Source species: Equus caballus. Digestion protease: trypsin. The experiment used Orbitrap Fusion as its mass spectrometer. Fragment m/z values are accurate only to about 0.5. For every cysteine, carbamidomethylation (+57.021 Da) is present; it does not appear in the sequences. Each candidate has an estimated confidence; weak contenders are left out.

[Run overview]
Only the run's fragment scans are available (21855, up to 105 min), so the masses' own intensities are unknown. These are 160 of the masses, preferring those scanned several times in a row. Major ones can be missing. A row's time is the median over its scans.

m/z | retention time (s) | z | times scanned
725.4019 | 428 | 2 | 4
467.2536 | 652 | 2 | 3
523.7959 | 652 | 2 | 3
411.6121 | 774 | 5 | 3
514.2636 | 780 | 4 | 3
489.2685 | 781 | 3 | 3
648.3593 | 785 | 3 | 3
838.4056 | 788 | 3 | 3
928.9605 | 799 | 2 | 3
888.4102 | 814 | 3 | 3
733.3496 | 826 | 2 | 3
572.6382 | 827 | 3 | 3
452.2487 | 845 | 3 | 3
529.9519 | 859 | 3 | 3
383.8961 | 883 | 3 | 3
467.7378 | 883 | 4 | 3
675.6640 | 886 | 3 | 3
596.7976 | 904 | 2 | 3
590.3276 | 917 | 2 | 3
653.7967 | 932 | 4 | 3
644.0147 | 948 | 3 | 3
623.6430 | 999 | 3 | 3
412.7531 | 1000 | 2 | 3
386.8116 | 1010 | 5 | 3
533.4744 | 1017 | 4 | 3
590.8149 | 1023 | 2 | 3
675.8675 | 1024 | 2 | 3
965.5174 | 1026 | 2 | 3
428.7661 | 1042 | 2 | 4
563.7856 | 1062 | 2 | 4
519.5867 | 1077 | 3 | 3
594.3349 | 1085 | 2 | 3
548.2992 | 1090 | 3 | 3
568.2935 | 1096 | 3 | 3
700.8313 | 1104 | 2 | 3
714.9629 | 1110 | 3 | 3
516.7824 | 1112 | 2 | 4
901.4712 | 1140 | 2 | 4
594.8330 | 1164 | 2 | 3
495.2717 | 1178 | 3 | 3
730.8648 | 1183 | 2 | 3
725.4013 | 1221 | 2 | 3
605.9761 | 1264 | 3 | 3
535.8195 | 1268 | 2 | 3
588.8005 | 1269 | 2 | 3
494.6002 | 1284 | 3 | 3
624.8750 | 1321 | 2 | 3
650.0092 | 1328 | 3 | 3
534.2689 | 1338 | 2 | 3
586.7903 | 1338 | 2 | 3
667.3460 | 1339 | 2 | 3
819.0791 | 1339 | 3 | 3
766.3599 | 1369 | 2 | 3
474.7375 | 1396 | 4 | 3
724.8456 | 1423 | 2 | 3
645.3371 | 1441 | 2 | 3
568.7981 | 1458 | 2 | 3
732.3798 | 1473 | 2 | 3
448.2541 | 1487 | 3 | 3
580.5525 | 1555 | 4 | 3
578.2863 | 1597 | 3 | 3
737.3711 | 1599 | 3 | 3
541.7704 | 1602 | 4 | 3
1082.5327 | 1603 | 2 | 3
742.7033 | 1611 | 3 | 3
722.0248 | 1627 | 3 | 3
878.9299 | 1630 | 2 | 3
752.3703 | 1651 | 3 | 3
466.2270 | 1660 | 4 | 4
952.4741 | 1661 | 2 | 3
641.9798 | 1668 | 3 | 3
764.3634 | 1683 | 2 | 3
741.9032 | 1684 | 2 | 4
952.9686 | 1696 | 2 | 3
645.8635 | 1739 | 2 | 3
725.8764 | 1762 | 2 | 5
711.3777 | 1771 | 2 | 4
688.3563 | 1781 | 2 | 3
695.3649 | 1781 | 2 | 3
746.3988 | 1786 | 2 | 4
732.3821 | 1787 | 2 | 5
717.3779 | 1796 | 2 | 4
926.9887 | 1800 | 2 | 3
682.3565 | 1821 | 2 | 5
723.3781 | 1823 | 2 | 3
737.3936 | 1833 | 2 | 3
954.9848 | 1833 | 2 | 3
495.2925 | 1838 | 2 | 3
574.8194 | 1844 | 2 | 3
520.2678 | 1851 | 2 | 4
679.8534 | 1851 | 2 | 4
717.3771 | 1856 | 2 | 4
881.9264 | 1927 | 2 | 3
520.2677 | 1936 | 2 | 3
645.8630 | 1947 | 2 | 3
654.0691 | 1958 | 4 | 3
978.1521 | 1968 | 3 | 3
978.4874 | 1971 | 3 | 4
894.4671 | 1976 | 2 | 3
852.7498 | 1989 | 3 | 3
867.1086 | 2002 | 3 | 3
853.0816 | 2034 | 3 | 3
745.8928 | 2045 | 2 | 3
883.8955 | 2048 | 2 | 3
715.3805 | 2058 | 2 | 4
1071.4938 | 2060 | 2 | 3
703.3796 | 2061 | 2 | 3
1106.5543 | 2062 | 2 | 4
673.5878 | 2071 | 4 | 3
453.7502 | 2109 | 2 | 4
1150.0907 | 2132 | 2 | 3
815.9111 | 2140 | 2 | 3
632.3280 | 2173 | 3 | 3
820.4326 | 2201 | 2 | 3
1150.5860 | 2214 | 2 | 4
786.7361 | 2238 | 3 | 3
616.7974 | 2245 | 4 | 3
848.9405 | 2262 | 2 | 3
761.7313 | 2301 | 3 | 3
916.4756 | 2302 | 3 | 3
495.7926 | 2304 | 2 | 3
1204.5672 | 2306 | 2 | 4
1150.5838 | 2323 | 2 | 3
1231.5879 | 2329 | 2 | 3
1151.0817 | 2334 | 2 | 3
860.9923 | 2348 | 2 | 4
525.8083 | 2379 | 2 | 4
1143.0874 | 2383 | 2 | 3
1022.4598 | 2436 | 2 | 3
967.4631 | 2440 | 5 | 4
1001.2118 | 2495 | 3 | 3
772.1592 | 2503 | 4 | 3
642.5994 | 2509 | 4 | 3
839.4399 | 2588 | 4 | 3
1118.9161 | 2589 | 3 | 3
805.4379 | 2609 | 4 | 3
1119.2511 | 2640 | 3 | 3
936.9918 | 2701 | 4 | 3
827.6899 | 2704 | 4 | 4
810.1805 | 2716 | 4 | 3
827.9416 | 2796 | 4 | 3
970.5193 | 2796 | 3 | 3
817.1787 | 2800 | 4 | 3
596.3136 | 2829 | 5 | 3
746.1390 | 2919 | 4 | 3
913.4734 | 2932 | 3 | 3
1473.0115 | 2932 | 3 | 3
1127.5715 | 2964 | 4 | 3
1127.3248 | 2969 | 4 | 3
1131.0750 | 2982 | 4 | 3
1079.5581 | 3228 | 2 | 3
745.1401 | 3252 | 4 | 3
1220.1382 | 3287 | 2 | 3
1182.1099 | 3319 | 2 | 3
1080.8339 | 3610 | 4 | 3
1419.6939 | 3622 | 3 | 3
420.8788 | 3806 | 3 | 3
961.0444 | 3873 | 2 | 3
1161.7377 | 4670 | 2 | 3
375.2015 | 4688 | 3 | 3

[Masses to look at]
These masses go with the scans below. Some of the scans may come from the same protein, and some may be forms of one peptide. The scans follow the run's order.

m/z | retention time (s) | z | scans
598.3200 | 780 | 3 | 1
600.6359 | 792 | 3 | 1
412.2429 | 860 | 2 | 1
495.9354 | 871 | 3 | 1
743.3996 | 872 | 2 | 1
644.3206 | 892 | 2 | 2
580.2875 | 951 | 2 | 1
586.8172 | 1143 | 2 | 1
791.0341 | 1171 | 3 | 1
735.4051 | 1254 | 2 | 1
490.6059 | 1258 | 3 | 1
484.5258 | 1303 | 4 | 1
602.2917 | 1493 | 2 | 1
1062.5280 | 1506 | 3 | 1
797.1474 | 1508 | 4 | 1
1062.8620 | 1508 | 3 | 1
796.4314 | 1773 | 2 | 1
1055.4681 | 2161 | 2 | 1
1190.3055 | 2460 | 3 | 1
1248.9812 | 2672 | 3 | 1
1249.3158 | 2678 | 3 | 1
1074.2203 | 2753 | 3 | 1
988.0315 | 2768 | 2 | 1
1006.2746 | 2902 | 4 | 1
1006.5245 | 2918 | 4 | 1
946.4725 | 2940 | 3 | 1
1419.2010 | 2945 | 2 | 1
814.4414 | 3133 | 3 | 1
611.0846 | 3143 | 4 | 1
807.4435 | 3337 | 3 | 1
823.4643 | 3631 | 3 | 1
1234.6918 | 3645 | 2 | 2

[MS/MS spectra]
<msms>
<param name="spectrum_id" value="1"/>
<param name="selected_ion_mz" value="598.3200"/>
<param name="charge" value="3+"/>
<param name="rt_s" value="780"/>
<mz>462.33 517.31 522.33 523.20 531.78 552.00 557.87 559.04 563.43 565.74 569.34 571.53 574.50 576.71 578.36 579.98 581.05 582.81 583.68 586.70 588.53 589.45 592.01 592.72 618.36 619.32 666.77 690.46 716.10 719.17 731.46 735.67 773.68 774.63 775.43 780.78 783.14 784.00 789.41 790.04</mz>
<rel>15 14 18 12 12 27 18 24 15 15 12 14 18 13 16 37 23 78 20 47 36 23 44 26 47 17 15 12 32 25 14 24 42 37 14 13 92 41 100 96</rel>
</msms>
What each peak is: {"517.31": "y4", "618.36": "y5", "731.46": "y6", "716.10": "y12^2", "789.41": "y13^2", "462.33": "b4", "531.78": "b9^2", "588.53": "b10^2", "619.32": "y5 isotope"}
Peptide matches: {"SKFVKEDNNLTLQEK": "very strong"}

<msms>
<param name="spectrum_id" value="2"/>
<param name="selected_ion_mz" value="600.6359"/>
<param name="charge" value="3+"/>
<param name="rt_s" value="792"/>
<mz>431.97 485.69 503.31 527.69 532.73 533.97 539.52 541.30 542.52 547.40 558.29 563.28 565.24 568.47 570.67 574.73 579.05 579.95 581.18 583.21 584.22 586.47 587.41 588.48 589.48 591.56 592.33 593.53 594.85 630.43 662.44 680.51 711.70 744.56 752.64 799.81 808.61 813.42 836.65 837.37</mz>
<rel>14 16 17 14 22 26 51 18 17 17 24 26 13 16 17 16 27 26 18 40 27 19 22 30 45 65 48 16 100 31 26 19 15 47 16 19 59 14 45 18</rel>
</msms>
What each peak is: {"547.40": "y4", "662.44": "y5", "431.97": "y7^2", "630.43": "y11^2", "752.64": "y13^2", "836.65": "y15^2", "541.30": "b5", "813.42": "b15^2", "594.85": "precursor-18^3"}
Peptide matches: {"KPAEDPANDTVDFPKR": "strong"}

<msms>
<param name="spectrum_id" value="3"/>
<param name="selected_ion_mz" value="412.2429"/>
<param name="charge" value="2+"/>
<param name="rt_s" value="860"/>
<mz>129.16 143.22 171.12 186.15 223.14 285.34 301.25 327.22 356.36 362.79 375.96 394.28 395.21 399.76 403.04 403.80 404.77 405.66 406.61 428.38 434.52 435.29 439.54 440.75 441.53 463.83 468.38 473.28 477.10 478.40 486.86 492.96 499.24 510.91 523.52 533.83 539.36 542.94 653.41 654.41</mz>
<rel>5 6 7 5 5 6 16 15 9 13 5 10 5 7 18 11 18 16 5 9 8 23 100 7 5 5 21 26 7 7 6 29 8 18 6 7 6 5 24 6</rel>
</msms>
What each peak is: {"653.41": "y6", "327.22": "y6^2", "362.79": "y7^2", "171.12": "b2", "129.16": "y1-18", "143.22": "a2", "654.41": "y6 isotope"}
Peptide matches: {"VAVNGVHK": "very weak", "KNIPSHK": "very weak", "KNLPSHK": "very weak"}

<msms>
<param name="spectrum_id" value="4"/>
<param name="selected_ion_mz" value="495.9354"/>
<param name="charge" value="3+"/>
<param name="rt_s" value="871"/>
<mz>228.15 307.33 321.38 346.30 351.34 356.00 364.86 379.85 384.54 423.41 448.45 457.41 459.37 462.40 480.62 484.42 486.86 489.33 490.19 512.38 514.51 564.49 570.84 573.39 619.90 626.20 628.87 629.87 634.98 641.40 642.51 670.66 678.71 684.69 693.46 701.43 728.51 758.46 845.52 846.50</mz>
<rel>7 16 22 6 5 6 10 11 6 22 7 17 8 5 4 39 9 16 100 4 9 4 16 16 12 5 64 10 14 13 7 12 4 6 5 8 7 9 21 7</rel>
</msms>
What each peak is: {"346.30": "y3", "459.37": "y4", "573.39": "y5", "701.43": "y6", "351.34": "y6^2", "758.46": "y7", "379.85": "y7^2", "845.52": "y8", "423.41": "y8^2", "641.40": "b5", "321.38": "b5^2", "728.51": "b6", "364.86": "b6^2", "457.41": "b8^2", "514.51": "b9^2", "570.84": "b10^2", "634.98": "b11^2", "670.66": "b12^2", "448.45": "b8-18^2", "490.19": "precursor-18^3", "642.51": "b5 isotope", "846.50": "y8 isotope"}
Peptide matches: {"LRNWASGQNLQAK": "very strong"}

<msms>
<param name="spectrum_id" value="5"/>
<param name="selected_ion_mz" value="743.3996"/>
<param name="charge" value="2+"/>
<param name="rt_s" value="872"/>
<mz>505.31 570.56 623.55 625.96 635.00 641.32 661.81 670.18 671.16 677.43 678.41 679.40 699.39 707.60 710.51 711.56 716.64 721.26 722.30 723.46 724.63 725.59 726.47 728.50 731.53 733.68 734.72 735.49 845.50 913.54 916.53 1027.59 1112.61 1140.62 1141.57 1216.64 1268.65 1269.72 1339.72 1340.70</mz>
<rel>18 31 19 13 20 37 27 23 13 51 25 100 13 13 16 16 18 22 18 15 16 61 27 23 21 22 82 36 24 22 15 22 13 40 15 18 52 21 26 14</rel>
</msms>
Same neutral mass as scan 4, at another charge and at about the same time. Recurring here: scan 4's b5, b6, b11^2 and y8.
What each peak is: {"845.50": "y8", "916.53": "y9", "1216.64": "y11", "570.56": "b4", "641.32": "b5", "728.50": "b6", "913.54": "b8", "1027.59": "b9", "1140.62": "b10", "1268.65": "b11", "635.00": "b11^2", "1339.72": "b12", "710.51": "b6-18", "1112.61": "a10", "734.72": "precursor-18^2", "1141.57": "b10 isotope", "1269.72": "b11 isotope", "1340.70": "b12 isotope"}
Peptide matches: {"LRNWASGQNLQAK": "very strong"}

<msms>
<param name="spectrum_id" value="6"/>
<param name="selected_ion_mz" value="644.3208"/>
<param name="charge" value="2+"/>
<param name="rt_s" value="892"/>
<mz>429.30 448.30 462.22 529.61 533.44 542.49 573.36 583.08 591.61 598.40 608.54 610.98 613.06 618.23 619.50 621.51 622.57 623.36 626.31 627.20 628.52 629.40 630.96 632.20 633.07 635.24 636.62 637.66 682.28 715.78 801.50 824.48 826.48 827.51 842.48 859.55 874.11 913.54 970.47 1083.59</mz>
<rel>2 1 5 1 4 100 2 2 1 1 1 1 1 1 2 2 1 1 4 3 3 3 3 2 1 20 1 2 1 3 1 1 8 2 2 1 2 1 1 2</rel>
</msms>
What each peak is: no ion series assigned
Peptide matches: unassigned

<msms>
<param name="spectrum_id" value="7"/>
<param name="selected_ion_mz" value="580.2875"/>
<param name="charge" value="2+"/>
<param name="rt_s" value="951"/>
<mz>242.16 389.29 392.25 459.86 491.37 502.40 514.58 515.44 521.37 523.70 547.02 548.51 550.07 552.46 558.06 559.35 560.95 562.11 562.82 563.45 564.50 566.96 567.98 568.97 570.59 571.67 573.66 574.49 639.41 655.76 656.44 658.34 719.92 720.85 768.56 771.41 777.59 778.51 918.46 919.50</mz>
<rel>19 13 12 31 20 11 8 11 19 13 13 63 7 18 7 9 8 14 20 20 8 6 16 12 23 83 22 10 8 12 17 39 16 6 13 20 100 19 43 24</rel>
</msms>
What each peak is: {"392.25": "y3", "521.37": "y4", "658.34": "y5", "771.41": "y6", "918.46": "y7", "459.86": "y7^2", "242.16": "b2", "389.29": "b3", "502.40": "b4", "639.41": "b5", "768.56": "b6", "491.37": "b8^2", "571.67": "precursor-18^2", "919.50": "y7 isotope"}
Peptide matches: {"IQFLHEGRC": "very strong"}

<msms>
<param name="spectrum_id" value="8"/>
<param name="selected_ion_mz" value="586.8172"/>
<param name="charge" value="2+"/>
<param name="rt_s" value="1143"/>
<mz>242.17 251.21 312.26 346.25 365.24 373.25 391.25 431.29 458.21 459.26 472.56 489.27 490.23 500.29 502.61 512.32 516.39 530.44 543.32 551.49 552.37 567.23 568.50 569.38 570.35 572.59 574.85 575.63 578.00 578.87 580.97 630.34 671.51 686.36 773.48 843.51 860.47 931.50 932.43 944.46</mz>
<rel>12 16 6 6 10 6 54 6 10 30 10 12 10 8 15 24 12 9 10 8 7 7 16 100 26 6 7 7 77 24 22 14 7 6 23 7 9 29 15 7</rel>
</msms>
What each peak is: {"773.48": "y7", "860.47": "y8", "931.50": "y9", "530.44": "y10^2", "242.17": "b2", "671.51": "b7", "843.51": "y8-17", "578.00": "precursor-18^2", "932.43": "y9 isotope"}
Peptide matches: {"LQASGDVLVDR": "strong"}

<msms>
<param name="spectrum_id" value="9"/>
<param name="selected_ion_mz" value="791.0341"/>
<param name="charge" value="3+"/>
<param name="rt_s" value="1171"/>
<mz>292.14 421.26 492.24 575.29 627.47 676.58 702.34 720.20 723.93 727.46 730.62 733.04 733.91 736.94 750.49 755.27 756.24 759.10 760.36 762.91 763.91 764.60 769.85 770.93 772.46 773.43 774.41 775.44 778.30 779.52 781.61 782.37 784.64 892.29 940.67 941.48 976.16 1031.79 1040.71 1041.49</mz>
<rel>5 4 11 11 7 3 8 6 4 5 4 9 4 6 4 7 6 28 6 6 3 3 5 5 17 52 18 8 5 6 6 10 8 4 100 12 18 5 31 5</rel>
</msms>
What each peak is: {"940.67": "y19^2", "976.16": "y20^2", "1040.71": "y21^2", "292.14": "b2", "421.26": "b3", "492.24": "b4", "782.37": "b7-18"}
Peptide matches: {"YQEAPPNVANNAGPHAASCFGAK": "weak"}

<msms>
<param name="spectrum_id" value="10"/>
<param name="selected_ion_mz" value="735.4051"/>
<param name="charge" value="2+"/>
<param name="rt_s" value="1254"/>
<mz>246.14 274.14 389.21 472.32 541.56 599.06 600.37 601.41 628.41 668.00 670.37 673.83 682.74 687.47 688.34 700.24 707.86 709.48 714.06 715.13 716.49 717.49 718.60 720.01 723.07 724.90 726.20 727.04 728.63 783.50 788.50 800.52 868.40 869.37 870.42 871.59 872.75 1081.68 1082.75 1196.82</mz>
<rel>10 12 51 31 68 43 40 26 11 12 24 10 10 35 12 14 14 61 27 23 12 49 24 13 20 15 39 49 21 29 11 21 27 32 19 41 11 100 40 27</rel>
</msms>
What each peak is: {"472.32": "y4", "600.37": "y5", "687.47": "y6", "800.52": "y7", "871.59": "y8", "1081.68": "y10", "541.56": "y10^2", "1196.82": "y11", "599.06": "y11^2", "274.14": "b2", "389.21": "b3", "670.37": "b6", "783.50": "b7", "246.14": "a2", "726.20": "precursor-18^2", "688.34": "y6 isotope", "872.75": "y8 isotope", "1082.75": "y10 isotope"}
Peptide matches: {"CLDPIAISKPVEK": "very strong"}

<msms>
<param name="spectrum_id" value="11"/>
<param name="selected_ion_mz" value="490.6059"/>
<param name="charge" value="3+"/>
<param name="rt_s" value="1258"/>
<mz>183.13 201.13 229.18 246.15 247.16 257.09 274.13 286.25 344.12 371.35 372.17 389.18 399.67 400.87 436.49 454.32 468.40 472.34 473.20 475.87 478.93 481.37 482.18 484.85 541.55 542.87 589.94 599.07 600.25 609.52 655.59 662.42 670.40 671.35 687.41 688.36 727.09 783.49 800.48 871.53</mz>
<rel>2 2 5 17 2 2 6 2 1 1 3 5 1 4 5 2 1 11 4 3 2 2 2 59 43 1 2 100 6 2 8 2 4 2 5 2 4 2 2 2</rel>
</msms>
Same neutral mass as scan 10, at another charge and at about the same time. The peaks in common include scan 10's b2, b3, y4, y6, y7, y8, y10^2 and y11^2.
What each peak is: {"472.34": "y4", "687.41": "y6", "800.48": "y7", "400.87": "y7^2", "871.53": "y8", "436.49": "y8^2", "541.55": "y10^2", "599.07": "y11^2", "655.59": "y12^2", "274.13": "b2", "389.18": "b3", "662.42": "b12^2", "246.15": "a2", "484.85": "precursor-18^3", "473.20": "y4 isotope", "688.36": "y6 isotope"}
Peptide matches: {"CLDPIAISKPVEK": "very strong"}

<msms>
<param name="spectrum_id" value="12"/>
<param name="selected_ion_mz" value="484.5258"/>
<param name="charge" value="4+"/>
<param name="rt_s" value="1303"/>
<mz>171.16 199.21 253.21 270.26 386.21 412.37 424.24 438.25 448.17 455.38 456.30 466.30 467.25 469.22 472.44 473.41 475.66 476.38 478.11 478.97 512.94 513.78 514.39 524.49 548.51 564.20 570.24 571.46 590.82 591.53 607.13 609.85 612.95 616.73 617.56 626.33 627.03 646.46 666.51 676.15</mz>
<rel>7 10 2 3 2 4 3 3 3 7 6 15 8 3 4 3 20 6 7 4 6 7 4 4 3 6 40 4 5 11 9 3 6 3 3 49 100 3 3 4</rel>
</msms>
What each peak is: {"513.78": "y8^2", "570.24": "y14^3", "626.33": "y10-18^2"}
Peptide matches: {"VQHSTLKDPLIVKWDR": "very strong"}

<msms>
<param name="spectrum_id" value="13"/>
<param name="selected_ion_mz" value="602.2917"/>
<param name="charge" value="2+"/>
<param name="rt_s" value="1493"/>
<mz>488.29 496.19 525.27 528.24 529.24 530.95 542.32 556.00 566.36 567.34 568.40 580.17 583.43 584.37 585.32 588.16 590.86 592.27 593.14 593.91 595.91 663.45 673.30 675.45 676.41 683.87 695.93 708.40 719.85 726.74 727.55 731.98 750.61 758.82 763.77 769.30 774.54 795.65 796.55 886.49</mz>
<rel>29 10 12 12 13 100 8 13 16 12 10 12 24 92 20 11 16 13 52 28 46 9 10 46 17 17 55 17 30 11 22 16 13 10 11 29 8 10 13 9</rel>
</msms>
What each peak is: no ion series assigned
Peptide matches: not identified

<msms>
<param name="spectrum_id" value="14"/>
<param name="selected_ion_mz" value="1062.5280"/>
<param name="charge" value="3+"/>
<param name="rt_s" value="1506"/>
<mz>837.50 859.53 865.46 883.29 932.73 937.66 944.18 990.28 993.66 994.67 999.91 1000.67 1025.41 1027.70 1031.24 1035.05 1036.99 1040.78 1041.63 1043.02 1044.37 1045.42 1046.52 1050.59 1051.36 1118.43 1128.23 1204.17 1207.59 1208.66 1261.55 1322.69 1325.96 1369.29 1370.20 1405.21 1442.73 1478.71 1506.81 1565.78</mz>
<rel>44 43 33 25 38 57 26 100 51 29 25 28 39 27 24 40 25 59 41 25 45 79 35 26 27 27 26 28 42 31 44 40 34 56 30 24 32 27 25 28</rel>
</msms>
What each peak is: {"1207.59": "y11", "1322.69": "y12", "1478.71": "y14", "1565.78": "y15", "865.46": "b9", "993.66": "b10", "883.29": "b17^2", "932.73": "b18^2", "990.28": "b19^2", "1025.41": "b20^2", "1118.43": "b22^2 or y10-18", "994.67": "b10 isotope", "1208.66": "y11 isotope"}
Peptide matches: {"RQGGQAGPLQKEELQSGVDAANSAAQQYQR": "strong"}

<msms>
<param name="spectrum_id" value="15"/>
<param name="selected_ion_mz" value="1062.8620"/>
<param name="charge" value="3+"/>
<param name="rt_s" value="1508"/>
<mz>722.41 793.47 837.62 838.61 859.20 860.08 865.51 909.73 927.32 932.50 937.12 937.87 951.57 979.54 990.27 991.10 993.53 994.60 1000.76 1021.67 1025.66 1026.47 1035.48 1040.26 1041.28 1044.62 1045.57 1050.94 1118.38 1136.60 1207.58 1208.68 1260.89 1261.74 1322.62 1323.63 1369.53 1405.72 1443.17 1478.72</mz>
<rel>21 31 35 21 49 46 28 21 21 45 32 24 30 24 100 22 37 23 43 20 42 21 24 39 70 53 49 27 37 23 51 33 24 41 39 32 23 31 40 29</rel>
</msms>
What each peak is: {"722.41": "y5", "793.47": "y6", "951.57": "y8", "1136.60": "y10", "1207.58": "y11", "1322.62": "y12", "1478.72": "y14", "865.51": "b9", "993.53": "b10", "932.50": "b18^2", "990.27": "b19^2", "1025.66": "b20^2", "1118.38": "b22^2", "994.60": "b10 isotope", "1208.68": "y11 isotope", "1323.63": "y12 isotope"}
Peptide matches: {"RQGGQAGPLQKEELQSGVDAANSAAQQYQR via the M+1 peak": "strong"}

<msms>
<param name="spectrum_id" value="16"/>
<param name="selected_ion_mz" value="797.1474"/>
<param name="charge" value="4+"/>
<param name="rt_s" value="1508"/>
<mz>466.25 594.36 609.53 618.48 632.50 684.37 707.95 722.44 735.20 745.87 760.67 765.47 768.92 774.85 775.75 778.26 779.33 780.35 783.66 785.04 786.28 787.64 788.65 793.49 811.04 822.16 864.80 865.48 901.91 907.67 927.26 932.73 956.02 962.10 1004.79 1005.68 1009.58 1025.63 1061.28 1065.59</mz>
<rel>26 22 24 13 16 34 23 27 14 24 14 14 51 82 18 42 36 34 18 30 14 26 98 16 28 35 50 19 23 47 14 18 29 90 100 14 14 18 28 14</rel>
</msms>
Same neutral mass as scan 14, at another charge and at about the same time. Shared peaks include scan 14's b9, b18^2 and b20^2.
What each peak is: {"466.25": "y3", "594.36": "y4", "722.44": "y5", "793.49": "y6", "1065.59": "y9", "783.66": "y15^2", "865.48": "b9", "811.04": "b15^2", "932.73": "b18^2", "1025.63": "b20^2", "684.37": "b20^3", "1061.28": "b21^2", "822.16": "b25^3", "864.80": "b26^3", "907.67": "b27^3"}
Peptide matches: {"RQGGQAGPLQKEELQSGVDAANSAAQQYQR": "strong"}

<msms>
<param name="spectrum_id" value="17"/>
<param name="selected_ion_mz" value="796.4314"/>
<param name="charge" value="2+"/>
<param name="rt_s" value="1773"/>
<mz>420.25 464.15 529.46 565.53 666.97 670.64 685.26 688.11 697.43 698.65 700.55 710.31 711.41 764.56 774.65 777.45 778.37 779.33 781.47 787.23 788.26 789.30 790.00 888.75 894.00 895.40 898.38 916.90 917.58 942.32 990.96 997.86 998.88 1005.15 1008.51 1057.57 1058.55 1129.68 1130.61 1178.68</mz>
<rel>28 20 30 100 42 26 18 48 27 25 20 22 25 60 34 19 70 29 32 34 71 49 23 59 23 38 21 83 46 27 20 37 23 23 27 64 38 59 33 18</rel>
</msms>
What each peak is: {"895.40": "y7", "1008.51": "y8", "1178.68": "y10", "711.41": "y12^2", "697.43": "b7", "787.23": "precursor-18^2"}
Peptide matches: {"GLKDGIILCTLM(+15.99)NK": "strong"}

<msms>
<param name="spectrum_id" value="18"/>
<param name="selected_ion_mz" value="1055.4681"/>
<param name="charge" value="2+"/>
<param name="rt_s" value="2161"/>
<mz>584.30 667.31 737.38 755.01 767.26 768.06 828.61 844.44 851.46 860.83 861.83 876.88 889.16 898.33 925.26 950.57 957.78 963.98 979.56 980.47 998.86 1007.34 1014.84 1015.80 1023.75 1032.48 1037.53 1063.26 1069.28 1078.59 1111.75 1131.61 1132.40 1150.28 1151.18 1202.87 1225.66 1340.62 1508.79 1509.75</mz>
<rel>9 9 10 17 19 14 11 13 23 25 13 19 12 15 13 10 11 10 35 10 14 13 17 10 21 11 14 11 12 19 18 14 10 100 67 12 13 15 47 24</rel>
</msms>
What each peak is: {"737.38": "y6", "851.46": "y7", "979.56": "y8", "1078.59": "y9", "1225.66": "y10", "1340.62": "y11", "1508.79": "y13", "755.01": "y13^2", "876.88": "y15^2", "1032.48": "b10", "1131.61": "b11", "584.30": "b6-18", "980.47": "y8 isotope", "1509.75": "y13 isotope"}
Peptide matches: {"GGGWDEPADFVQNSM(+15.99)QLSR": "very strong"}

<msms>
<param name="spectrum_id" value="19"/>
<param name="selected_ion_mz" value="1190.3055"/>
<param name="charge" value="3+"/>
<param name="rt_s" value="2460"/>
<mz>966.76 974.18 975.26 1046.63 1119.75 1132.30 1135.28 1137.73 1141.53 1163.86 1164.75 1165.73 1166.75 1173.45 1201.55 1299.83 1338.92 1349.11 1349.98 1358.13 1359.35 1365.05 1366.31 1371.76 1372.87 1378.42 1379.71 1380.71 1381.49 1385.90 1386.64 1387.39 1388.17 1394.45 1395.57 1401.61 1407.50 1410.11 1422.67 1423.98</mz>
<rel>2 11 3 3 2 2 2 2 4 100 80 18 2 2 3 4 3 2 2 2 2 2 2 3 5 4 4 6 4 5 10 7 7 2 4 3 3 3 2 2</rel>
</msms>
What each peak is: no ion series assigned
Peptide matches: unassigned

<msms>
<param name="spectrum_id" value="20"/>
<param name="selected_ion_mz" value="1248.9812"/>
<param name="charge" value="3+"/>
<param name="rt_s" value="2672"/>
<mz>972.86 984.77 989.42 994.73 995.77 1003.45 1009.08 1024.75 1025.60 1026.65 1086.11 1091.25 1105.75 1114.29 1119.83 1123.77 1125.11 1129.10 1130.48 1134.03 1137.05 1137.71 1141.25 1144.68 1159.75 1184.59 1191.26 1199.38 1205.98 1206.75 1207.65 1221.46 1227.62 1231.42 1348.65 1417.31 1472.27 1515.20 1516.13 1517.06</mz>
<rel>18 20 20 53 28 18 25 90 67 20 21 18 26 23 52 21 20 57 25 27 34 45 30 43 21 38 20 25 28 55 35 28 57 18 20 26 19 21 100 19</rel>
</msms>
What each peak is: {"1119.83": "y10", "1144.68": "y31^3", "1205.98": "y33^3", "1114.29": "b20^2", "1199.38": "b22^2", "972.86": "y18^2 or y9"}
Peptide matches: {"ELATLQQQSPEHSLTHPELSVAVEM(+15.99)LSSVALINR via the M+1 peak": "very weak"}

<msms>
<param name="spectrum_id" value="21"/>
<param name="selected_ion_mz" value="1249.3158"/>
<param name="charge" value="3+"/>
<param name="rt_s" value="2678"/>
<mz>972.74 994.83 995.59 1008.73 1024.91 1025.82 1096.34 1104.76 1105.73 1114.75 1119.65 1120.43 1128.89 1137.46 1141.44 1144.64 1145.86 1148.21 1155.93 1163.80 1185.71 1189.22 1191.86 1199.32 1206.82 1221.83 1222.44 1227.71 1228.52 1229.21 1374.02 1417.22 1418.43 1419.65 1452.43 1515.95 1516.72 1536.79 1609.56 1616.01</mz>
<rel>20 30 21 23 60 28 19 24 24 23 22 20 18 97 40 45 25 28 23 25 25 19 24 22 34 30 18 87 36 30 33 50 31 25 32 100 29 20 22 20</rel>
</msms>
What each peak is: {"1119.65": "y10", "1148.21": "y21^2", "1191.86": "y22^2", "1417.22": "y26^2", "1144.64": "y31^3", "1163.80": "b21^2", "1199.32": "b22^2", "972.74": "y18^2 or y9"}
Peptide matches: {"ELATLQQQSPEHSLTHPELSVAVEM(+15.99)LSSVALINR via the M+2 peak": "weak"}

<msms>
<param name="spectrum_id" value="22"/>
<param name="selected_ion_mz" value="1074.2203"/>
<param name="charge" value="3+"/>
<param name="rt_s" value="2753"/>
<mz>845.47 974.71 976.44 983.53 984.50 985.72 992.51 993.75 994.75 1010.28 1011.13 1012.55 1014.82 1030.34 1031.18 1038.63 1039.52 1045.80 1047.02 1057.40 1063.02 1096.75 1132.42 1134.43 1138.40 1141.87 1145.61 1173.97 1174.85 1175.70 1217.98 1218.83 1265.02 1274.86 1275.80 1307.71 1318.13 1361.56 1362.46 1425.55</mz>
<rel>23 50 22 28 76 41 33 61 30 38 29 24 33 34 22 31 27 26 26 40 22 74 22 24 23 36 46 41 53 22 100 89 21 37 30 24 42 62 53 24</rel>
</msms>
What each peak is: {"845.47": "y8", "974.71": "y16^2", "1010.28": "y17^2", "1045.80": "y18^2", "1145.61": "y20^2", "1173.97": "y21^2", "1217.98": "y22^2", "1318.13": "y24^2", "1361.56": "y25^2", "1425.55": "y26^2", "1132.42": "b20^2", "1012.55": "b10-18"}
Peptide matches: {"EEIQSSISGVTAAYNREQLWLANEGLITK": "strong"}

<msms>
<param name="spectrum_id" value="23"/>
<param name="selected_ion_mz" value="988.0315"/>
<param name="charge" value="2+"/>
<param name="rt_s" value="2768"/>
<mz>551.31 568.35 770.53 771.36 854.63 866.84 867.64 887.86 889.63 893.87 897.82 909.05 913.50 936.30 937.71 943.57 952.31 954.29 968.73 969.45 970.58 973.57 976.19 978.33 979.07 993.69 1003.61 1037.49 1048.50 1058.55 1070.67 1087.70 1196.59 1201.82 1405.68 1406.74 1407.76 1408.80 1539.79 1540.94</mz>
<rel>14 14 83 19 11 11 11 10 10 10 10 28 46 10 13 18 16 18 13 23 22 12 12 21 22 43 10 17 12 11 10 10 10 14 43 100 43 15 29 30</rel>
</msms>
What each peak is: no ion series assigned
Peptide matches: none found

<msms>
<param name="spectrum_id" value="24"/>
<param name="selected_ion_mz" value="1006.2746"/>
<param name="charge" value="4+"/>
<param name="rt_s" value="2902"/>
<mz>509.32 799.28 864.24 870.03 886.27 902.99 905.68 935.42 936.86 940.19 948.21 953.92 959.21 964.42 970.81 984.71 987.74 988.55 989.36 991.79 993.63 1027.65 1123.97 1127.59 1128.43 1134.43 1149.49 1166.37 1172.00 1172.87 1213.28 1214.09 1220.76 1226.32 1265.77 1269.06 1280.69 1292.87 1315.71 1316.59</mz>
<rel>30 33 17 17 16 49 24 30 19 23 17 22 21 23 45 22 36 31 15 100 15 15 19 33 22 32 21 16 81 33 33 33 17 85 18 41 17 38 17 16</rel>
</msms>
What each peak is: {"509.32": "y4", "964.42": "y8", "1127.59": "y9", "1315.71": "y11", "984.71": "y17^2", "970.81": "b18^2", "1027.65": "b19^2", "1213.28": "b22^2", "902.99": "b25^3", "1172.00": "b32^3", "1226.32": "b33^3", "1269.06": "b34^3", "1280.69": "b12-18", "1128.43": "y9 isotope", "1316.59": "y11 isotope"}
Peptide matches: {"RIPADTFAALKNPNAM(+15.99)LVNLEEPLASTYQDVLYQAK via the M+1 peak": "moderate", "RIP(+15.99)ADTFAALKNPNAMLVNLEEPLASTYQDVLYQAK via the M+1 peak": "very weak", "RIPADTFAALKNP(+15.99)NAMLVNLEEPLASTYQDVLYQAK via the M+1 peak": "very weak"}

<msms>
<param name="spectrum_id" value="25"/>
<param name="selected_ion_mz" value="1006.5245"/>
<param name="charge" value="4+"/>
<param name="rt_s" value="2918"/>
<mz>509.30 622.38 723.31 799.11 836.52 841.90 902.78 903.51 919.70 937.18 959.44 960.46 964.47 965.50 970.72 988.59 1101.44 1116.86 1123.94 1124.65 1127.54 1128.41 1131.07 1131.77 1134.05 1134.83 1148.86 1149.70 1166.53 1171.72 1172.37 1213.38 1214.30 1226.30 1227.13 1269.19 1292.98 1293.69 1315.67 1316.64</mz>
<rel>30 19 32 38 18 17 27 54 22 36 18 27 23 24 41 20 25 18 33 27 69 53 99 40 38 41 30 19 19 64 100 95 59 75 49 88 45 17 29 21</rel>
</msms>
What each peak is: {"509.30": "y4", "622.38": "y5", "836.52": "y7", "964.47": "y8", "1127.54": "y9", "1315.67": "y11", "799.11": "y14^2", "970.72": "b18^2", "723.31": "b20^3", "1148.86": "b21^2", "1213.38": "b22^2", "841.90": "b23^3", "1134.05": "b31^3", "1171.72": "b32^3", "1226.30": "b33^3", "1166.53": "b11-18", "1128.41": "y9 isotope", "1316.64": "y11 isotope"}
Peptide matches: {"RIPADTFAALKNPNAM(+15.99)LVNLEEPLASTYQDVLYQAK via the M+2 peak": "weak", "RIP(+15.99)ADTFAALKNPNAMLVNLEEPLASTYQDVLYQAK via the M+2 peak": "very weak", "RIPADTFAALKNP(+15.99)NAMLVNLEEPLASTYQDVLYQAK via the M+2 peak": "very weak"}

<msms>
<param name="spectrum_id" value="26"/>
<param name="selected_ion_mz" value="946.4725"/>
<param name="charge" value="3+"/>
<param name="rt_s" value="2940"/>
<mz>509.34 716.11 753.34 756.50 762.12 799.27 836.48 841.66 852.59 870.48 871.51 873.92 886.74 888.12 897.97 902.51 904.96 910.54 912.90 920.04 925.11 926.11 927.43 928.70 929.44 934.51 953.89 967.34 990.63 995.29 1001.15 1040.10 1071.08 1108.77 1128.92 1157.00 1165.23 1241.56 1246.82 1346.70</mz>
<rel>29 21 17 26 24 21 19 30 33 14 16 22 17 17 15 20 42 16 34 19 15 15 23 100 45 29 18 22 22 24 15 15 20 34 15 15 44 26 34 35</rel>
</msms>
What each peak is: {"509.34": "y4", "836.48": "y7", "799.27": "y14^2", "756.50": "b7", "870.48": "b8", "1241.56": "b11", "762.12": "b14^2", "1108.77": "b20^2", "1165.23": "b21^2", "1246.82": "b22^2", "852.59": "b8-18"}
Peptide matches: {"NPNAM(+15.99)LVNLEEPLASTYQDVLYQAK": "weak"}

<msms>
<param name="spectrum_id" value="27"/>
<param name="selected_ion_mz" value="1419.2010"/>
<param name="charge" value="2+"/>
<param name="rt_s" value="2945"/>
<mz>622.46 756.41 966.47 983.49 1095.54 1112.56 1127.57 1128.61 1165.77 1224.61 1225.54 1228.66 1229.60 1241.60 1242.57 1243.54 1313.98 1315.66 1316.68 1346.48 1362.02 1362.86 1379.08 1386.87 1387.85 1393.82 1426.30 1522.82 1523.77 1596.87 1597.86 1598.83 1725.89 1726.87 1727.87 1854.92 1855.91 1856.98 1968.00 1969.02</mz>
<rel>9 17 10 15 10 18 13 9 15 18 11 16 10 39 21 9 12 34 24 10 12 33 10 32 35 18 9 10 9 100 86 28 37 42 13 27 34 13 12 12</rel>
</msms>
What each peak is: {"622.46": "y5", "1127.57": "y9", "1228.66": "y10", "1315.66": "y11", "1386.87": "y12", "1596.87": "y14", "1725.89": "y15", "1854.92": "y16", "1968.00": "y17", "1313.98": "y23^2", "756.41": "b7", "983.49": "b9", "1112.56": "b10", "1241.60": "b11", "1522.82": "b14", "966.47": "b9-17", "1095.54": "b10-17", "1224.61": "b11-17", "1128.61": "y9 isotope", "1225.54": "b11-17 isotope", "1229.60": "y10 isotope", "1242.57": "b11 isotope", "1316.68": "y11 isotope", "1387.85": "y12 isotope", "1523.77": "b14 isotope", "1597.86": "y14 isotope", "1726.87": "y15 isotope", "1855.91": "y16 isotope", "1969.02": "y17 isotope"}
Peptide matches: {"NPNAM(+15.99)LVNLEEPLASTYQDVLYQAK": "very strong"}

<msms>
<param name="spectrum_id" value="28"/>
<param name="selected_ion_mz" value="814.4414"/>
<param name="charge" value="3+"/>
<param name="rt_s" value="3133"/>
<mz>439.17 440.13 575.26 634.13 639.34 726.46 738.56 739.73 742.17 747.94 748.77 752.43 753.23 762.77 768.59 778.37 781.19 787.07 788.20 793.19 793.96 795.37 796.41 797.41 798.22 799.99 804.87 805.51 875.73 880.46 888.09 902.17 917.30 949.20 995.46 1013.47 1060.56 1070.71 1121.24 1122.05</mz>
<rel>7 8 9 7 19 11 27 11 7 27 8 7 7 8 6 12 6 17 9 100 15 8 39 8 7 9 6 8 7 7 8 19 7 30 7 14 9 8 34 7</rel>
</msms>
What each peak is: {"639.34": "y5", "752.43": "y6", "880.46": "y7", "995.46": "y8", "875.73": "y16^2", "949.20": "y17^2", "1013.47": "y18^2", "1070.71": "y19^2", "1121.24": "y20^2", "805.51": "b7", "902.17": "b17^2", "747.94": "y13^2 or y20^3", "1060.56": "b10 or b20^2"}
Peptide matches: {"TVTDKFLAAIISSVDKIPYGM(+15.99)R": "very strong"}

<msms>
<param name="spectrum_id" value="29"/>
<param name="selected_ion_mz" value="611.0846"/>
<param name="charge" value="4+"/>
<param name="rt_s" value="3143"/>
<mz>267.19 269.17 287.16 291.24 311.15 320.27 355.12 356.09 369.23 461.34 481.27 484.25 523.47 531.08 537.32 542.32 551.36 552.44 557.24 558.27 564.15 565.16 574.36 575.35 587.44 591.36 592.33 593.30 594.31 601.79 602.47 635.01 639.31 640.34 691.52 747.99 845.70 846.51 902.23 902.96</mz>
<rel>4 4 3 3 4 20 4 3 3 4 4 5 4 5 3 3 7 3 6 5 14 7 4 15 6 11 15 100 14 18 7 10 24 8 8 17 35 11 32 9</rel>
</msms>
What each peak is: {"542.32": "y4", "639.31": "y5", "320.27": "y5^2", "591.36": "y10^2", "635.01": "y11^2", "691.52": "y12^2", "587.44": "b11^2", "845.70": "b16^2", "564.15": "b16^3", "902.23": "b17^2", "601.79": "b17^3", "747.99": "y13^2 or y20^3", "640.34": "y5 isotope"}
Peptide matches: {"TVTDKFLAAIISSVDKIPYGM(+15.99)R": "strong"}

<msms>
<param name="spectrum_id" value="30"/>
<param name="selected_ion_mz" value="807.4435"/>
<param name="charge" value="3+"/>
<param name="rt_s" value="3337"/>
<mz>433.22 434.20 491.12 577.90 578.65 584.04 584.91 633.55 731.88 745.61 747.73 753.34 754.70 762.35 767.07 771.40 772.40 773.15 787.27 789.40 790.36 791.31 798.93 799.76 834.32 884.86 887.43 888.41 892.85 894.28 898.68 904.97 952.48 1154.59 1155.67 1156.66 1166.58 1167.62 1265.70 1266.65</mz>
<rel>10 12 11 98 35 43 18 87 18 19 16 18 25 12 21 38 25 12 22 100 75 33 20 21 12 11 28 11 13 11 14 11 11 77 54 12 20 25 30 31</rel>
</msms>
What each peak is: no ion series assigned
Peptide matches: no reliable match

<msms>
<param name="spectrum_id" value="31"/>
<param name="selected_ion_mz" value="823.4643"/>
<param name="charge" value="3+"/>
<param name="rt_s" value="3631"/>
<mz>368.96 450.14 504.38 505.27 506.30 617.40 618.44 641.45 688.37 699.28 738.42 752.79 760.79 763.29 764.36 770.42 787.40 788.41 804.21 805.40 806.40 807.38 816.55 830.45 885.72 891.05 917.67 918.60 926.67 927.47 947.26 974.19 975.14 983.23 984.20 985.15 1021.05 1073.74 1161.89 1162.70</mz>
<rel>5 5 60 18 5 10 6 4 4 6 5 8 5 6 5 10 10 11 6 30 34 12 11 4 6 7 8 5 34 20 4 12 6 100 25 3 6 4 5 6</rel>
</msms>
What each peak is: {"504.38": "y4", "617.40": "y5", "688.37": "y6", "816.55": "y8", "1073.74": "y10", "885.72": "y17^2", "1021.05": "y20^2", "699.28": "b7", "770.42": "b8", "891.05": "b18^2", "926.67": "b19^2", "983.23": "b20^2", "1161.89": "b23^2", "917.67": "b19-18^2", "974.19": "b20-18^2", "505.27": "y4 isotope"}
Peptide matches: {"VNTLSALANVDLALEQGAALPLFK": "strong"}

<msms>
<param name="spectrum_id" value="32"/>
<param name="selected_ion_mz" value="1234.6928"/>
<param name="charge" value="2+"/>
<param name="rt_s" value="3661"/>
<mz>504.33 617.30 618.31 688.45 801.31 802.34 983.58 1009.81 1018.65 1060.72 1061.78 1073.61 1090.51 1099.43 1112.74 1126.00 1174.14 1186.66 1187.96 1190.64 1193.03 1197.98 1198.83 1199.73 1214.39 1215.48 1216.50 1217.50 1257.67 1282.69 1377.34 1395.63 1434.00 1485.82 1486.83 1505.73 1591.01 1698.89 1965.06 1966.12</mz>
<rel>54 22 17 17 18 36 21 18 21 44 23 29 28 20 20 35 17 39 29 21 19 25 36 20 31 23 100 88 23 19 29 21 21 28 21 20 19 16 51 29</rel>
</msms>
The same neutral mass as scan 31, in a different charge state. The peaks in common include scan 31's y4, y5, y6 and y10.
What each peak is: {"504.33": "y4", "617.30": "y5", "688.45": "y6", "1073.61": "y10", "1186.66": "y11", "1257.67": "y12", "1485.82": "y14", "1698.89": "y16", "983.58": "b10", "1282.69": "b13", "1395.63": "b14", "1965.06": "b20", "1486.83": "y14 isotope", "1966.12": "b20 isotope"}
Peptide matches: {"VNTLSALANVDLALEQGAALPLFK": "strong"}

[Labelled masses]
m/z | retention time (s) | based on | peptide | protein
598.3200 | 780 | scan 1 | SKFVKEDNNLTLQEK | IQGAP1
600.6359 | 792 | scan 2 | KPAEDPANDTVDFPKR | CTNND1
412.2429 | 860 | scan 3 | VAVNGVHK (only a guess) | -
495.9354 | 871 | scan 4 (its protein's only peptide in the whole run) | LRNWASGQNLQAK | NADH dehydrogenase [ubiquinone] 1 alpha subcomplex subunit 7 (A0A9L0R406) (rests on one peptide)
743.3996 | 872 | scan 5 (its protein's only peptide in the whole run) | LRNWASGQNLQAK | NADH dehydrogenase [ubiquinone] 1 alpha subcomplex subunit 7 (A0A9L0R406) (rests on one peptide)
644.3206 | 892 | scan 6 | unknown | -
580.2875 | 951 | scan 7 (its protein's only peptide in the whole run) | IQFLHEGRC | SPINK7 (rests on one peptide)
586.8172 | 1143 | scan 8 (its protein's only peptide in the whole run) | LQASGDVLVDR | COLEC12 (rests on one peptide)
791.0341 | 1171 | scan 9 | YQEAPPNVANNAGPHAASCFGAK (uncertain) | CTNND1, if the peptide is right
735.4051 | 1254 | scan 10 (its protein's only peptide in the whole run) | CLDPIAISKPVEK | SLPI (rests on one peptide)
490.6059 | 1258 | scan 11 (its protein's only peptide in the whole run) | CLDPIAISKPVEK | SLPI (rests on one peptide)
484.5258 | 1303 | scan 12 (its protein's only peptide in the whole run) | VQHSTLKDPLIVKWDR | B2M (rests on one peptide)
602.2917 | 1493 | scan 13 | unknown | -
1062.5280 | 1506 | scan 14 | RQGGQAGPLQKEELQSGVDAANSAAQQYQR | IQGAP1
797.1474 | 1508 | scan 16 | RQGGQAGPLQKEELQSGVDAANSAAQQYQR | IQGAP1
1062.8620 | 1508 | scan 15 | RQGGQAGPLQKEELQSGVDAANSAAQQYQR via the M+1 peak | IQGAP1
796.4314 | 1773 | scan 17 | GLKDGIILCTLM(+15.99)NK | CNN2
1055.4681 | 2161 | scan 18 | GGGWDEPADFVQNSM(+15.99)QLSR | IQGAP1
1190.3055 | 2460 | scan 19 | unknown | -
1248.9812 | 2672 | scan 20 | ELATLQQQSPEHSLTHPELSVAVEM(+15.99)LSSVALINR via the M+1 peak (only a guess) | IQGAP1, if the peptide is right
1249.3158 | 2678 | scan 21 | ELATLQQQSPEHSLTHPELSVAVEM(+15.99)LSSVALINR via the M+2 peak (uncertain) | IQGAP1, if the peptide is right
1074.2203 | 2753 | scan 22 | EEIQSSISGVTAAYNREQLWLANEGLITK | IQGAP1
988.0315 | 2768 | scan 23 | unknown | -
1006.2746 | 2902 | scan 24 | RIPADTFAALKNPNAM(+15.99)LVNLEEPLASTYQDVLYQAK via the M+1 peak (site uncertain) | IQGAP1
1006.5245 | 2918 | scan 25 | RIPADTFAALKNPNAM(+15.99)LVNLEEPLASTYQDVLYQAK via the M+2 peak (site uncertain) | IQGAP1
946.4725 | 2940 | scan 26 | NPNAM(+15.99)LVNLEEPLASTYQDVLYQAK (uncertain) | IQGAP1, if the peptide is right
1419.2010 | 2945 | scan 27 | NPNAM(+15.99)LVNLEEPLASTYQDVLYQAK | IQGAP1
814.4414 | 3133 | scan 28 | TVTDKFLAAIISSVDKIPYGM(+15.99)R | IQGAP1
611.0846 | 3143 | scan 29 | TVTDKFLAAIISSVDKIPYGM(+15.99)R | IQGAP1
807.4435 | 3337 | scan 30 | unknown | -
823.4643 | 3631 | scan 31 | VNTLSALANVDLALEQGAALPLFK | IQGAP1
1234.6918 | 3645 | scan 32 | VNTLSALANVDLALEQGAALPLFK | IQGAP1

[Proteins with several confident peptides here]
- Scans 1, 14, 15, 16, 18, 22, 24, 25, 27, 28, 29, 31 and 32: 8 peptides of Ras GTPase-activating-like protein IQGAP1 (IQGAP1, A0A3Q2HXB2). These scans cover residues 423-458, 495-518, 550-579, 896-943, 1332-1353 and 1633-1647 of its 1849 residues. Scans 20, 21 and 26 may belong here too.